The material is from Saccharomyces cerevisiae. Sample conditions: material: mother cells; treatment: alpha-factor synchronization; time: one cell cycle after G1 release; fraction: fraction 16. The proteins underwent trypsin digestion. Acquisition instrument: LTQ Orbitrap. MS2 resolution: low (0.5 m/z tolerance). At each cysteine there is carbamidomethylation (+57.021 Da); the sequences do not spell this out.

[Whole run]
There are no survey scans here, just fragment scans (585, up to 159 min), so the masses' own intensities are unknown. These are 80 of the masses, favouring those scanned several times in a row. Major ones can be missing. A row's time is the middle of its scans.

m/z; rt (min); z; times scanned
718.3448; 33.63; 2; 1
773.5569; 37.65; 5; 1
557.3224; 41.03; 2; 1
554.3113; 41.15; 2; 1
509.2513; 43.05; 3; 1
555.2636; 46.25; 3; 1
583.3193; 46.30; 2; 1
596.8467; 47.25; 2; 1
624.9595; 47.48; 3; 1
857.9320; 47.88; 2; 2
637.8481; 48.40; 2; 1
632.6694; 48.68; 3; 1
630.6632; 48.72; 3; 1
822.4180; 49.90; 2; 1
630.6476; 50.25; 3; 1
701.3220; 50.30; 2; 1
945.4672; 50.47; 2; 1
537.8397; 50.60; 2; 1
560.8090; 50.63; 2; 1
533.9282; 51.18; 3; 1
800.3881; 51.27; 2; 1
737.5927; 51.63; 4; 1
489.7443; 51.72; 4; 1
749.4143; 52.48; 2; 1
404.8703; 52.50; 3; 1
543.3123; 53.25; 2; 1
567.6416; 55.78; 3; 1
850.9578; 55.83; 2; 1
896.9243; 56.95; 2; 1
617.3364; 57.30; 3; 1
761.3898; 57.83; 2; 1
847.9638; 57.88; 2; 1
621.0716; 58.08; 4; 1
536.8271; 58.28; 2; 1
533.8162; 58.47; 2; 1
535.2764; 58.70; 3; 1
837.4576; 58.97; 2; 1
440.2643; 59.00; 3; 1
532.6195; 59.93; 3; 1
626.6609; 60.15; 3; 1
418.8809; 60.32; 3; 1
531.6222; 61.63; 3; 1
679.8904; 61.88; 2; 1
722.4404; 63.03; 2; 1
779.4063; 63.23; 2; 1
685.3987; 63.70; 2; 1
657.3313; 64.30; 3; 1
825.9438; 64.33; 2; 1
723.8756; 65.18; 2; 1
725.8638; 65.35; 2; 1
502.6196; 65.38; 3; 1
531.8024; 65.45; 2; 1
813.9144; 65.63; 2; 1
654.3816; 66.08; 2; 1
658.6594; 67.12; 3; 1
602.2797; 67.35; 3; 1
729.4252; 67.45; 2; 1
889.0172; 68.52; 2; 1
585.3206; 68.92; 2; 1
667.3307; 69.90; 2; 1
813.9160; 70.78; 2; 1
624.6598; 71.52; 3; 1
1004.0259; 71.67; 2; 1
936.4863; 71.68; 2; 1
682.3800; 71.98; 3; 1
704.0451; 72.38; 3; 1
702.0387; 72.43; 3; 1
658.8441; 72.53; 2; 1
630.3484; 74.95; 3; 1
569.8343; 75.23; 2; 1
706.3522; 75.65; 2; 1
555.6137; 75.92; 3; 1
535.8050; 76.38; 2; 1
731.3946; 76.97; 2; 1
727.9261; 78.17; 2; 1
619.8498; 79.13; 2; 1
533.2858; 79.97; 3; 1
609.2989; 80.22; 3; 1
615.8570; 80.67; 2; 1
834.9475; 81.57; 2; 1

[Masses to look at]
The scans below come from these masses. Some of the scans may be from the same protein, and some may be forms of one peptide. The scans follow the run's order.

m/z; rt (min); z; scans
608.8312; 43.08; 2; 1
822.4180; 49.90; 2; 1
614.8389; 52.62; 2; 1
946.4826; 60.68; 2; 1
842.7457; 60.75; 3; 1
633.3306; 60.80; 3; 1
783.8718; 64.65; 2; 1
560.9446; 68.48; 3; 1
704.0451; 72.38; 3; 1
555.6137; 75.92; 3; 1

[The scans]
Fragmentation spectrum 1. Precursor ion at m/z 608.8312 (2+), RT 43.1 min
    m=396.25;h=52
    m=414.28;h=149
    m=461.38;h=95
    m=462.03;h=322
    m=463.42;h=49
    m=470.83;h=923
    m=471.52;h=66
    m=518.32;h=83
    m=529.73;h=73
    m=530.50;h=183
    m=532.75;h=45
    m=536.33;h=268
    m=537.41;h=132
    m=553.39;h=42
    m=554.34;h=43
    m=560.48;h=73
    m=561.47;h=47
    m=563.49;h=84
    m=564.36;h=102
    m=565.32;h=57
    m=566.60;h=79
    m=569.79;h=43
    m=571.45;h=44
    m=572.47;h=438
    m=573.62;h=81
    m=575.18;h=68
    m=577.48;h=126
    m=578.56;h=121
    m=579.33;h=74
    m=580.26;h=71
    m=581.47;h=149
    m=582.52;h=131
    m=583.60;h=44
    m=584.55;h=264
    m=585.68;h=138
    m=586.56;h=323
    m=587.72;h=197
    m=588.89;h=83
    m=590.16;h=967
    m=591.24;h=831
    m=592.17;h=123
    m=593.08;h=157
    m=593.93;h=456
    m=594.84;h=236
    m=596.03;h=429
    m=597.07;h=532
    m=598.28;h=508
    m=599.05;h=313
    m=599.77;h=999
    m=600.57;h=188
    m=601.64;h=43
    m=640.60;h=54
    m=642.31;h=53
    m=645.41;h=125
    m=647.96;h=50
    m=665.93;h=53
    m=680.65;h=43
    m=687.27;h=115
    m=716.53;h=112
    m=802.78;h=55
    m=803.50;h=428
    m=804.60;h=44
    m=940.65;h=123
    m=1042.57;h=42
Interpretation: YIHSADVIHR[Label:13C(6)]
Confidence in the match: weak
Other contenders: YIHSADVLHR[Label:13C(6)] (weak)
Leucine and isoleucine cannot be told apart here.
From: Mitogen-activated protein kinase SLT2/MPK1 (SLT2, Q00772) (or a close relative)
Peak annotations (first sequence): {"396.25": "b3-H2O", "414.28": "b3", "470.83": "y8 2+", "530.50": "y4", "554.34": "b5-H2O", "572.47": "b5", "573.62": "b5 isotope", "599.77": "precursor-H2O 2+", "645.41": "y5", "687.27": "b6", "716.53": "y6", "803.50": "y7", "804.60": "y7 isotope", "940.65": "y8"}

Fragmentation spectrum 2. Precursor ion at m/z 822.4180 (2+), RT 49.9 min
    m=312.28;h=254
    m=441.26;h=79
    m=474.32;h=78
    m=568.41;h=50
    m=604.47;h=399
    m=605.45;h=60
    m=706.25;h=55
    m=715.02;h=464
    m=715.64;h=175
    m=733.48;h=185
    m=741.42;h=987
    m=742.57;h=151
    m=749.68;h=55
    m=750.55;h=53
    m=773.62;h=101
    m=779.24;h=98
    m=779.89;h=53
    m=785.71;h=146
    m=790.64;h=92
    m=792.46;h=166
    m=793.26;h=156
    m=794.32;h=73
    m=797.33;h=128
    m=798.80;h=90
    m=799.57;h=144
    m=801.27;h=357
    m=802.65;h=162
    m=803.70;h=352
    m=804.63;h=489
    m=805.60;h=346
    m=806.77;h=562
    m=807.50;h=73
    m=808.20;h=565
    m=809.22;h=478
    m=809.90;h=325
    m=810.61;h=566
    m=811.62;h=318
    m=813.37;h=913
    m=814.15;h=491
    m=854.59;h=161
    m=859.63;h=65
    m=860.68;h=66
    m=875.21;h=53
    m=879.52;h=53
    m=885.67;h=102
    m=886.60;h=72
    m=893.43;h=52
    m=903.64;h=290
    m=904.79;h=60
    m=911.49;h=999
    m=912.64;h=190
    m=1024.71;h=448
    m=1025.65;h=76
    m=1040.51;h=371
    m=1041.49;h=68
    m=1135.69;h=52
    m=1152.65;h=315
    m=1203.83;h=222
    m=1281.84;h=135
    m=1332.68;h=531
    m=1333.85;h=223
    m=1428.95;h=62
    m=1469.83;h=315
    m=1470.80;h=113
Interpretation: SKFEQLGIHYEHR
Confidence in the match: very strong
From: Isocitrate dehydrogenase [NADP], mitochondrial (IDP1, P21954)
Peak annotations: {"312.28": "y2", "441.26": "y3", "474.32": "b4-H2O", "604.47": "y4", "605.45": "y4 isotope", "715.02": "y11 2+", "733.48": "b6", "741.42": "y5", "742.57": "y5 isotope", "773.62": "b7-NH3", "779.24": "y12 2+", "790.64": "b7", "813.37": "precursor-H2O 2+", "854.59": "y6", "885.67": "b8-H2O", "893.43": "y7-H2O", "903.64": "b8", "904.79": "b8 isotope", "911.49": "y7", "912.64": "y7 isotope", "1024.71": "y8", "1025.65": "y8 isotope", "1040.51": "b9", "1041.49": "b9 isotope", "1135.69": "y9-NH3", "1152.65": "y9", "1203.83": "b10", "1281.84": "y10", "1332.68": "b11", "1333.85": "b11 isotope", "1428.95": "y11", "1469.83": "b12", "1470.80": "b12 isotope"}

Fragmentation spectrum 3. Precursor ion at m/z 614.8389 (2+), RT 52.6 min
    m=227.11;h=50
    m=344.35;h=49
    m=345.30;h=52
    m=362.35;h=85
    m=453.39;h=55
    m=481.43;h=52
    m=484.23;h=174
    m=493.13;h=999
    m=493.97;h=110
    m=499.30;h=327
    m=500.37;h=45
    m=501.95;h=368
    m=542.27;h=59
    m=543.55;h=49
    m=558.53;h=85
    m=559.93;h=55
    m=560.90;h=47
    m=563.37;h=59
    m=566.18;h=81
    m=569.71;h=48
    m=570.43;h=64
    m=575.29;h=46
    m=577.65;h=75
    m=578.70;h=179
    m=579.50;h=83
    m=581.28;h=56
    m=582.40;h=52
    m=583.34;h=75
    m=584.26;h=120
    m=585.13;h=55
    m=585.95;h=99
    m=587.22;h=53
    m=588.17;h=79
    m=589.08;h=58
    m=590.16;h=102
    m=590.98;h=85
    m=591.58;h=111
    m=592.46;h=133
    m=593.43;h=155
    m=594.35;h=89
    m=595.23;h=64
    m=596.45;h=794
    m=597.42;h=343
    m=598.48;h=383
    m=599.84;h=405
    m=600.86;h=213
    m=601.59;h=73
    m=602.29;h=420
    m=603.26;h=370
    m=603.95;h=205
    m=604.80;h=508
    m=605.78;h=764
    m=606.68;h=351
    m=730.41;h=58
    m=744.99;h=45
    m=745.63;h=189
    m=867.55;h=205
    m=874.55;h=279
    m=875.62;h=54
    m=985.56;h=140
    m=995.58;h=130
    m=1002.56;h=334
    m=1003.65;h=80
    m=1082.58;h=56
Interpretation: LIQEFVHQSK
Confidence in the match: very strong
From: Elongator complex protein 5 (IKI1, P38874)
Peak annotations: {"227.11": "b2", "344.35": "y3-H2O", "345.30": "y3-NH3", "362.35": "y3", "484.23": "b4", "499.30": "y4", "500.37": "y4 isotope", "501.95": "y8 2+", "558.53": "y9 2+", "581.28": "y5-NH3", "598.48": "y5", "605.78": "precursor-H2O 2+", "730.41": "b6", "745.63": "y6", "867.55": "b7", "874.55": "y7", "875.62": "y7 isotope", "985.56": "y8-NH3", "995.58": "b8", "1002.56": "y8", "1003.65": "y8 isotope", "1082.58": "b9"}

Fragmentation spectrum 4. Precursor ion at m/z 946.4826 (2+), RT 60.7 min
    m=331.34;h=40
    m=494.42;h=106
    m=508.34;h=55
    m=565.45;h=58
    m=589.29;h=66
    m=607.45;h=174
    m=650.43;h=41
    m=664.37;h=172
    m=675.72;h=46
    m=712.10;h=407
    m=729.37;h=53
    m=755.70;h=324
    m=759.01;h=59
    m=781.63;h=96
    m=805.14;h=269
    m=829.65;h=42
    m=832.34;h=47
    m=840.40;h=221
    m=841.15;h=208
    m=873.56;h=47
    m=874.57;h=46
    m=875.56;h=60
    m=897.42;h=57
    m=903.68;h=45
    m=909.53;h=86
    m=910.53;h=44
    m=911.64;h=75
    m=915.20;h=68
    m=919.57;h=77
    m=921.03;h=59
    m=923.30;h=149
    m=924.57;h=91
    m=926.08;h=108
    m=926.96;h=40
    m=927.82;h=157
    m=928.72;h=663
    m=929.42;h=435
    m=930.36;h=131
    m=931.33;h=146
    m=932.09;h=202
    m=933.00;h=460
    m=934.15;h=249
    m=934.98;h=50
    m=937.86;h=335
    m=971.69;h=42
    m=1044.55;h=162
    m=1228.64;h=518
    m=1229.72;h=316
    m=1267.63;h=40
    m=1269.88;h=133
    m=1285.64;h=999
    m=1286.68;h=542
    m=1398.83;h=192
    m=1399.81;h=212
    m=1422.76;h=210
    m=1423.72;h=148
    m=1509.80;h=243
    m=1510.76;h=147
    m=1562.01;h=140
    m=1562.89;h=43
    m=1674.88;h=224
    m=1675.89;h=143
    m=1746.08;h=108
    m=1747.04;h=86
Interpretation: VIAVSHGPSGSNYEYLAK
Confidence in the match: very strong
From: Glutathione-specific gamma-glutamylcyclotransferase (GCG1, P32656)
Peak annotations: {"331.34": "y3", "494.42": "y4", "589.29": "b6-H2O", "607.45": "b6", "664.37": "b7", "712.10": "y13 2+", "755.70": "y14 2+", "781.63": "b15 2+", "805.14": "y15 2+", "840.40": "y16 2+", "873.56": "b17 2+", "937.86": "precursor-H2O 2+", "1044.55": "y9", "1228.64": "y11", "1229.72": "y11 isotope", "1267.63": "y12-H2O", "1285.64": "y12", "1286.68": "y12 isotope", "1398.83": "b14", "1422.76": "y13", "1423.72": "y13 isotope", "1509.80": "y14", "1510.76": "y14 isotope", "1674.88": "b16", "1675.89": "b16 isotope"}

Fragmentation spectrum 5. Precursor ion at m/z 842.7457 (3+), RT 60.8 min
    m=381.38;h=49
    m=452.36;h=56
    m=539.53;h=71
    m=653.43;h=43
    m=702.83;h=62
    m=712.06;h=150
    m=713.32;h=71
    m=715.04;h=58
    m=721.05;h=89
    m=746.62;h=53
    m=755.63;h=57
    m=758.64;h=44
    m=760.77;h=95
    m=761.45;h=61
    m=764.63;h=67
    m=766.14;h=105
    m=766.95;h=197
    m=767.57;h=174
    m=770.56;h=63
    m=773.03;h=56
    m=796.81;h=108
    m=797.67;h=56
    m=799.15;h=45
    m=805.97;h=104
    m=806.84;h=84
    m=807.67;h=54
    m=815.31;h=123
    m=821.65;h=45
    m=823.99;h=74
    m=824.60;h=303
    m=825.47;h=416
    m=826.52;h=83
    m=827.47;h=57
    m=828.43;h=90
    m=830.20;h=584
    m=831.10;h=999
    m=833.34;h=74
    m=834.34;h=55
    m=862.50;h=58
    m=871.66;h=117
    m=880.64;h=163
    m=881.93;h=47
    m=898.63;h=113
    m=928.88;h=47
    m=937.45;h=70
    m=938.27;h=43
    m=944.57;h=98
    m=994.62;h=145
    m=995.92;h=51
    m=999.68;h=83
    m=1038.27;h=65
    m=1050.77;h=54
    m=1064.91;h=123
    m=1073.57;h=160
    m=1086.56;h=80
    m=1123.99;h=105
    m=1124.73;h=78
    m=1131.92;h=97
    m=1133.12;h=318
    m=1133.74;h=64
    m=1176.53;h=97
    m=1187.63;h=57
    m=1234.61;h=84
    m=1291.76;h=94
Interpretation: IPHSVSDTSAAATTTSTMNNSALSR[Label:13C(6)]
Confidence in the match: strong
From: ATF/CREB activator 2 (CST6, P40535)
Peak annotations: {"381.38": "y3", "452.36": "y4", "539.53": "y5", "653.43": "y6", "712.06": "b15-H2O 2+", "721.05": "b15 2+", "764.63": "b16 2+", "767.57": "y7", "805.97": "b17-H2O 2+", "815.31": "b17 2+", "871.66": "b18-H2O 2+", "880.64": "b18 2+ or y8-H2O", "898.63": "y8", "944.57": "y19-H2O 2+", "994.62": "b20 2+", "999.68": "y9", "1073.57": "b22 2+", "1086.56": "y10", "1187.63": "y11"}

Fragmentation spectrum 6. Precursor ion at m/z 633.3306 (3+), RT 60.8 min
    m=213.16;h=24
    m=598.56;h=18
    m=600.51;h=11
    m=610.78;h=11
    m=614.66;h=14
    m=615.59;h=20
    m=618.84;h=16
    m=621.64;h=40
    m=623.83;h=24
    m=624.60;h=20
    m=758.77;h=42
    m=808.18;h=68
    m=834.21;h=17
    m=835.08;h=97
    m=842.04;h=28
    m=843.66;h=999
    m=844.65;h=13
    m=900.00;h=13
Compared with scan 4, the neutral mass is about 6.02 Da heavier. Moved by the same mass, divided by the ion's charge: scan 4's y14 2+ to 758.77, y15 2+ to 808.18, y16 2+ to 843.66.
Interpretation: VIAVSHGPSGSNYEYLAK[Label:13C(6)]
Confidence in the match: weak
From: Glutathione-specific gamma-glutamylcyclotransferase (GCG1, P32656), if the peptide is right
Peak annotations: {"213.16": "b2", "758.77": "y14 2+", "808.18": "y15 2+", "843.66": "y16 2+"}

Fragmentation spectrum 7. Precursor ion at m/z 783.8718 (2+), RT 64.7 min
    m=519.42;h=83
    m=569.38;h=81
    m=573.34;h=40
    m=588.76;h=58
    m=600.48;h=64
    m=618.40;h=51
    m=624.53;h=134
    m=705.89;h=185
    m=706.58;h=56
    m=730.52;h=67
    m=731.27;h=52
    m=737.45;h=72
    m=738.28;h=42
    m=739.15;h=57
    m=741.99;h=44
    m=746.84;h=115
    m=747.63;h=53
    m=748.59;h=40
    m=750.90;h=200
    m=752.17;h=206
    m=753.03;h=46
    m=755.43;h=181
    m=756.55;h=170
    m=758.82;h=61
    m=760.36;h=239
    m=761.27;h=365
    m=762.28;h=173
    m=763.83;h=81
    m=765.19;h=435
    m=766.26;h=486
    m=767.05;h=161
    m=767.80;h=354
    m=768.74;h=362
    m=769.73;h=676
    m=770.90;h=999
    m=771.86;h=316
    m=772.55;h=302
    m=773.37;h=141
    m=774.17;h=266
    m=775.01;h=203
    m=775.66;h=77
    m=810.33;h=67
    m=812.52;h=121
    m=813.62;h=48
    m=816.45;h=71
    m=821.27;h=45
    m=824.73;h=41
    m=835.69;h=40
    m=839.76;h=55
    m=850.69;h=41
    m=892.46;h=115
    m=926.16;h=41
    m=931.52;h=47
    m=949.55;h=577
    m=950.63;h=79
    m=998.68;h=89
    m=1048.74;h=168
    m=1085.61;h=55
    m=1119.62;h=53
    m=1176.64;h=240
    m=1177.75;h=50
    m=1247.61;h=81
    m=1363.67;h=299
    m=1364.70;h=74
Interpretation: GVYAGAVGHWSYDGK
Confidence in the match: very strong
From: Anthranilate synthase component 1 (TRP2, P00899)
Peak annotations: {"519.42": "b6", "569.38": "y5", "600.48": "b7-H2O", "618.40": "b7", "624.53": "y12 2+", "705.89": "y13 2+", "737.45": "y6-H2O", "738.28": "y6-H2O isotope", "755.43": "y6", "812.52": "b9", "813.62": "b9 isotope", "892.46": "y7", "931.52": "y8-H2O", "949.55": "y8", "950.63": "y8 isotope", "998.68": "b10", "1048.74": "y9", "1085.61": "b11", "1119.62": "y10", "1176.64": "y11", "1177.75": "y11 isotope", "1247.61": "y12", "1363.67": "b13", "1364.70": "b13 isotope"}

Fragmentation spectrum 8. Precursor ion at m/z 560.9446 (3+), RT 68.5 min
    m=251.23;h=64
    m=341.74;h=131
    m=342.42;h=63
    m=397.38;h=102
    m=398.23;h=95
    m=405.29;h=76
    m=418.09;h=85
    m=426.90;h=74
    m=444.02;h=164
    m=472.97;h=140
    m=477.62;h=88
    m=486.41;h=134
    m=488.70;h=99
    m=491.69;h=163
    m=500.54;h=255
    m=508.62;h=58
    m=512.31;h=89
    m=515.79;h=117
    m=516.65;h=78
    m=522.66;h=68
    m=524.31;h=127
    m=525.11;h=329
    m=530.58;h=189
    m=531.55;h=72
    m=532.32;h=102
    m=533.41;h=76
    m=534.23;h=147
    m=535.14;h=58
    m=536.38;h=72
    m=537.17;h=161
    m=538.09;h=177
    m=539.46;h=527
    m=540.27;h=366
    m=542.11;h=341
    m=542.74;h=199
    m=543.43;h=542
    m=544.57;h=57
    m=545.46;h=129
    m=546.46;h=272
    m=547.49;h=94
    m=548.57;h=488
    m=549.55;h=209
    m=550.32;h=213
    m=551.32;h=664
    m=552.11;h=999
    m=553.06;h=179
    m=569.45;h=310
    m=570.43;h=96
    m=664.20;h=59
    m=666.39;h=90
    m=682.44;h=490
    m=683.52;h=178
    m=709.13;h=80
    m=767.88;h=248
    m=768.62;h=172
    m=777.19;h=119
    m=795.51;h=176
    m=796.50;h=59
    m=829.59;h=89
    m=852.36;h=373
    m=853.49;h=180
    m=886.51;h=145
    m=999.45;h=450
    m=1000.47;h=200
Interpretation: RTM[Oxidation]FNEGFLGDLHK
Confidence in the match: very strong
From: Glutamine--tRNA ligase (GLN4, P13188)
Peak annotations: {"341.74": "y6 2+", "397.38": "y3", "405.29": "b3", "426.90": "b7 2+", "444.02": "y8 2+", "500.54": "b8 2+", "508.62": "y9 2+", "512.31": "y4", "524.31": "a4", "534.23": "b4-H2O", "535.14": "b4-H2O isotope", "552.11": "b4", "553.06": "b4 isotope", "569.45": "y5", "570.43": "y5 isotope", "666.39": "b5", "682.44": "y6", "683.52": "y6 isotope", "767.88": "b13 2+", "795.51": "b6", "796.50": "b6 isotope", "829.59": "y7", "852.36": "b7", "853.49": "b7 isotope", "886.51": "y8", "999.45": "b8", "1000.47": "b8 isotope"}

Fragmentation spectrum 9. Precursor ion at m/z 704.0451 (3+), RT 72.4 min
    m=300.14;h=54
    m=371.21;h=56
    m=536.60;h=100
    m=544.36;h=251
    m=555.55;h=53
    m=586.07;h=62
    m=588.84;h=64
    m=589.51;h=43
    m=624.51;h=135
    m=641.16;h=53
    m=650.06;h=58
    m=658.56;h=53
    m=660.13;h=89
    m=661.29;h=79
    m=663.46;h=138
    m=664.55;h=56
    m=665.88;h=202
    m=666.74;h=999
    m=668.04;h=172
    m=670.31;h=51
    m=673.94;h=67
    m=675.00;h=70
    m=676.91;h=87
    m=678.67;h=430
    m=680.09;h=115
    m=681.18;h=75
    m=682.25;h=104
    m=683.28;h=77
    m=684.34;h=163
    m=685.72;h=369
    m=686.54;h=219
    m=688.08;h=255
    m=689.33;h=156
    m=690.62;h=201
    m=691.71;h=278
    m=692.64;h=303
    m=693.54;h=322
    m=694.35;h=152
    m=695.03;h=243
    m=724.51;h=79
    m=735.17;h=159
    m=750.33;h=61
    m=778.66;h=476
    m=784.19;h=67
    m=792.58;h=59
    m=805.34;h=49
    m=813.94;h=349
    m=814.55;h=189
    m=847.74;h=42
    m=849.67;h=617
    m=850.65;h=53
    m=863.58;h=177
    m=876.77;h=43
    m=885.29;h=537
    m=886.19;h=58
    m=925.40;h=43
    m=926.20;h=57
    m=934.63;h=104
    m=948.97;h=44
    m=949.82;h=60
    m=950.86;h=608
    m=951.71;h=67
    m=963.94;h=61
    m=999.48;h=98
Interpretation: IPMAAASIGQVHAAELPSGQR[Label:13C(6)]
Confidence in the match: very strong
From: Atypical kinase COQ8, mitochondrial (COQ8, P27697)
Peak annotations: {"536.60": "y10 2+", "586.07": "y11 2+", "588.84": "b12 2+", "624.51": "b13 2+", "650.06": "y12 2+", "660.13": "b14 2+", "663.46": "y6", "664.55": "y6 isotope", "666.74": "y20 3+", "678.67": "y13 2+", "724.51": "b15 2+", "735.17": "y14 2+", "778.66": "y15 2+", "792.58": "y7", "813.94": "y16 2+", "849.67": "y17 2+", "863.58": "y8", "885.29": "y18 2+", "934.63": "y9", "950.86": "y19 2+", "999.48": "y20 2+"}

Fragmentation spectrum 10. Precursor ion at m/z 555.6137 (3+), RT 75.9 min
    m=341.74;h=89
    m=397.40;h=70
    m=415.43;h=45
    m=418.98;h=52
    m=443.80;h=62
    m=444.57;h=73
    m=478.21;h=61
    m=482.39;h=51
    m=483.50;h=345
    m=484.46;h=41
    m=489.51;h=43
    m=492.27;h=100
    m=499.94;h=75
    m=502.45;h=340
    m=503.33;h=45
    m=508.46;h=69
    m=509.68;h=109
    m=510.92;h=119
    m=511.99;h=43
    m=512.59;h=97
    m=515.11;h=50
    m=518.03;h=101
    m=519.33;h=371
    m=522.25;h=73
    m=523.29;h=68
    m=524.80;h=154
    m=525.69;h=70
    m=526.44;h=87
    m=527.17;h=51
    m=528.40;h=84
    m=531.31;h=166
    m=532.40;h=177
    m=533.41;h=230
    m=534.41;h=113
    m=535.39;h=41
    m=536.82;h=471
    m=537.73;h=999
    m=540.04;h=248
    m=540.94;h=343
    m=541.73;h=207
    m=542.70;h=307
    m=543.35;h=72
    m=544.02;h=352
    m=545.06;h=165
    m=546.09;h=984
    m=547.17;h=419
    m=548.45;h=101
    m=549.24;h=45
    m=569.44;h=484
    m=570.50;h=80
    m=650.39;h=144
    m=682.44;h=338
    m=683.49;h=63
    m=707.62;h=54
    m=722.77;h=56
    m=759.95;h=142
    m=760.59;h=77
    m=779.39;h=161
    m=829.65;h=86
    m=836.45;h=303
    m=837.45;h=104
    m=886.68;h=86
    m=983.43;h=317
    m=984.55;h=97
Against scan 8, this peptide measures about 15.99 Da lighter. Recurring here: scan 8's y3, y5, y6, y6 2+, y7 and y8 2+. Shifted by that mass, divided by the ion's charge: that scan's b5 to 650.39, b6 to 779.39, b7 to 836.45, b7 2+ to 418.98, b8 to 983.43.
Interpretation: RTMFNEGFLGDLHK
Confidence in the match: very strong
From: Glutamine--tRNA ligase (GLN4, P13188)
Peak annotations: {"341.74": "y6 2+", "397.40": "y3", "415.43": "y7 2+", "418.98": "b7 2+", "443.80": "y8 2+", "483.50": "b8-H2O 2+", "492.27": "b8 2+", "519.33": "b4-NH3", "540.04": "b9-H2O 2+", "569.44": "y5", "570.50": "y5 isotope", "650.39": "b5", "682.44": "y6", "683.49": "y6 isotope", "759.95": "b13 2+", "779.39": "b6", "829.65": "y7", "836.45": "b7", "837.45": "b7 isotope", "983.43": "b8", "984.55": "b8 isotope"}

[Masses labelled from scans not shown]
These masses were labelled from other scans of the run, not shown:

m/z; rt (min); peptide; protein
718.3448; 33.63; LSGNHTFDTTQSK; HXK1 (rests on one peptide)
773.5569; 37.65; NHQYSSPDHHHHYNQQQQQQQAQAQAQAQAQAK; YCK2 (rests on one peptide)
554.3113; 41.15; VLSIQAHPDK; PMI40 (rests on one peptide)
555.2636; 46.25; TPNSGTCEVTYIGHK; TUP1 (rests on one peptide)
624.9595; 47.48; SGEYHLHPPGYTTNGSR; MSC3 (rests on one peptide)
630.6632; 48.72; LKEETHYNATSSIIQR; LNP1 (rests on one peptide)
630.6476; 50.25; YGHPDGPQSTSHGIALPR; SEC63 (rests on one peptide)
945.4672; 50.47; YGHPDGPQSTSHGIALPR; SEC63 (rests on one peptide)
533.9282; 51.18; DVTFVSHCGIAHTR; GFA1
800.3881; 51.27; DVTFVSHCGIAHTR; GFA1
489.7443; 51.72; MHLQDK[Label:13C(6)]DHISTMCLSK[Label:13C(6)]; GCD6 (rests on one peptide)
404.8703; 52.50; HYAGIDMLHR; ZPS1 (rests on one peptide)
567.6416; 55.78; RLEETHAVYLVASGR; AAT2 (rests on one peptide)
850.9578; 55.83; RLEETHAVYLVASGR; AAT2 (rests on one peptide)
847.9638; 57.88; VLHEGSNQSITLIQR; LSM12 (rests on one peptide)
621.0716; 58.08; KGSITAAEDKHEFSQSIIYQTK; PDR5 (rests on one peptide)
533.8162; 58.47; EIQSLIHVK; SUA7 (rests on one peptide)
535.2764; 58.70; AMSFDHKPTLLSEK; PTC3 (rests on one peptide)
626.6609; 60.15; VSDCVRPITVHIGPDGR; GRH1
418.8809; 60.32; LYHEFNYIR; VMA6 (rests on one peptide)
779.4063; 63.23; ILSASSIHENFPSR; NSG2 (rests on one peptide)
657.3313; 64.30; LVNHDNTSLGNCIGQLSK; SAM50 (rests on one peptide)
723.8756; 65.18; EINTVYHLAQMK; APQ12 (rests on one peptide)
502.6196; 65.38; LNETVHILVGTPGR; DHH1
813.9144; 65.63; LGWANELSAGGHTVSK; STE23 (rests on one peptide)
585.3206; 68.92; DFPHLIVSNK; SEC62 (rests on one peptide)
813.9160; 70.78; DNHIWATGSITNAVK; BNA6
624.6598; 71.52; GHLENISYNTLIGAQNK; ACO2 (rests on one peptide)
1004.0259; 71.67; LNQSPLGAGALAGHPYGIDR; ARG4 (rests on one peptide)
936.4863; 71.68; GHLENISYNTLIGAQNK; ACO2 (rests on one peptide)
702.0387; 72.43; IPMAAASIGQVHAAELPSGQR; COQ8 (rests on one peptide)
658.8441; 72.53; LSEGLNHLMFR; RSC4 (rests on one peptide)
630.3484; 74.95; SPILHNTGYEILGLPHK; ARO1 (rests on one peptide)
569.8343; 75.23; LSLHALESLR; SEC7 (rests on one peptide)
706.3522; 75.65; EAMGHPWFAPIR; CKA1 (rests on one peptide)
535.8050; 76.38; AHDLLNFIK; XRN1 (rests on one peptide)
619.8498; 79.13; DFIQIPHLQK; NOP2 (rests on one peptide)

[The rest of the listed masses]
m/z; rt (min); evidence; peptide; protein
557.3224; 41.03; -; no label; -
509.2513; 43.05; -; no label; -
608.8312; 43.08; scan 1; YIHSADVIHR[Label:13C(6)] (I or L uncertain); SLT2 (or a close relative)
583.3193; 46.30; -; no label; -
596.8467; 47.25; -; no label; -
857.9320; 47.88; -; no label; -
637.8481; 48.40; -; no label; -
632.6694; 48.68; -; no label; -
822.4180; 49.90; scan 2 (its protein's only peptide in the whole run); SKFEQLGIHYEHR; IDP1 (rests on one peptide)
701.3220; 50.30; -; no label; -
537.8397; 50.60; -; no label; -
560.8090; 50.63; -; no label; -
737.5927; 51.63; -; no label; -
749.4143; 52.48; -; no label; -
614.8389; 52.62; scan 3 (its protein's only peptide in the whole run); LIQEFVHQSK; IKI1 (rests on one peptide)
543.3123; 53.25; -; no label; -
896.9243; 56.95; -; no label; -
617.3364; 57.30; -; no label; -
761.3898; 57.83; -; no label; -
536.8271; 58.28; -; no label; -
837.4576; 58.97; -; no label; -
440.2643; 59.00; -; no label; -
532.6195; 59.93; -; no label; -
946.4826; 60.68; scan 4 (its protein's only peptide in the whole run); VIAVSHGPSGSNYEYLAK; GCG1 (rests on one peptide)
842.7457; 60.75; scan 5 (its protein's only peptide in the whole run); IPHSVSDTSAAATTTSTMNNSALSR[Label:13C(6)]; CST6 (rests on one peptide)
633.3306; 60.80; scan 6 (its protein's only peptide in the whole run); VIAVSHGPSGSNYEYLAK[Label:13C(6)] (uncertain); GCG1, if the peptide is right (rests on one peptide)
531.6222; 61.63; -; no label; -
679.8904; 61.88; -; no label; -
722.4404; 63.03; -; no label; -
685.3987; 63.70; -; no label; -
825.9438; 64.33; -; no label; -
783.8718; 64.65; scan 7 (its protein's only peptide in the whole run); GVYAGAVGHWSYDGK; TRP2 (rests on one peptide)
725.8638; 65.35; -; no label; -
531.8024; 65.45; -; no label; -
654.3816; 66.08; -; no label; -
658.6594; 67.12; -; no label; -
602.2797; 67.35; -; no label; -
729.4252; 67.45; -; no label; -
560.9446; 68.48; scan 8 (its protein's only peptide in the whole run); RTM[Oxidation]FNEGFLGDLHK; GLN4 (rests on one peptide)
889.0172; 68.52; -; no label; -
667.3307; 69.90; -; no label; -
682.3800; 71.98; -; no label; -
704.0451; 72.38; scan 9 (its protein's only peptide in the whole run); IPMAAASIGQVHAAELPSGQR[Label:13C(6)]; COQ8 (rests on one peptide)
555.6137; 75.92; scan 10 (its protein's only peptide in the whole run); RTMFNEGFLGDLHK; GLN4 (rests on one peptide)
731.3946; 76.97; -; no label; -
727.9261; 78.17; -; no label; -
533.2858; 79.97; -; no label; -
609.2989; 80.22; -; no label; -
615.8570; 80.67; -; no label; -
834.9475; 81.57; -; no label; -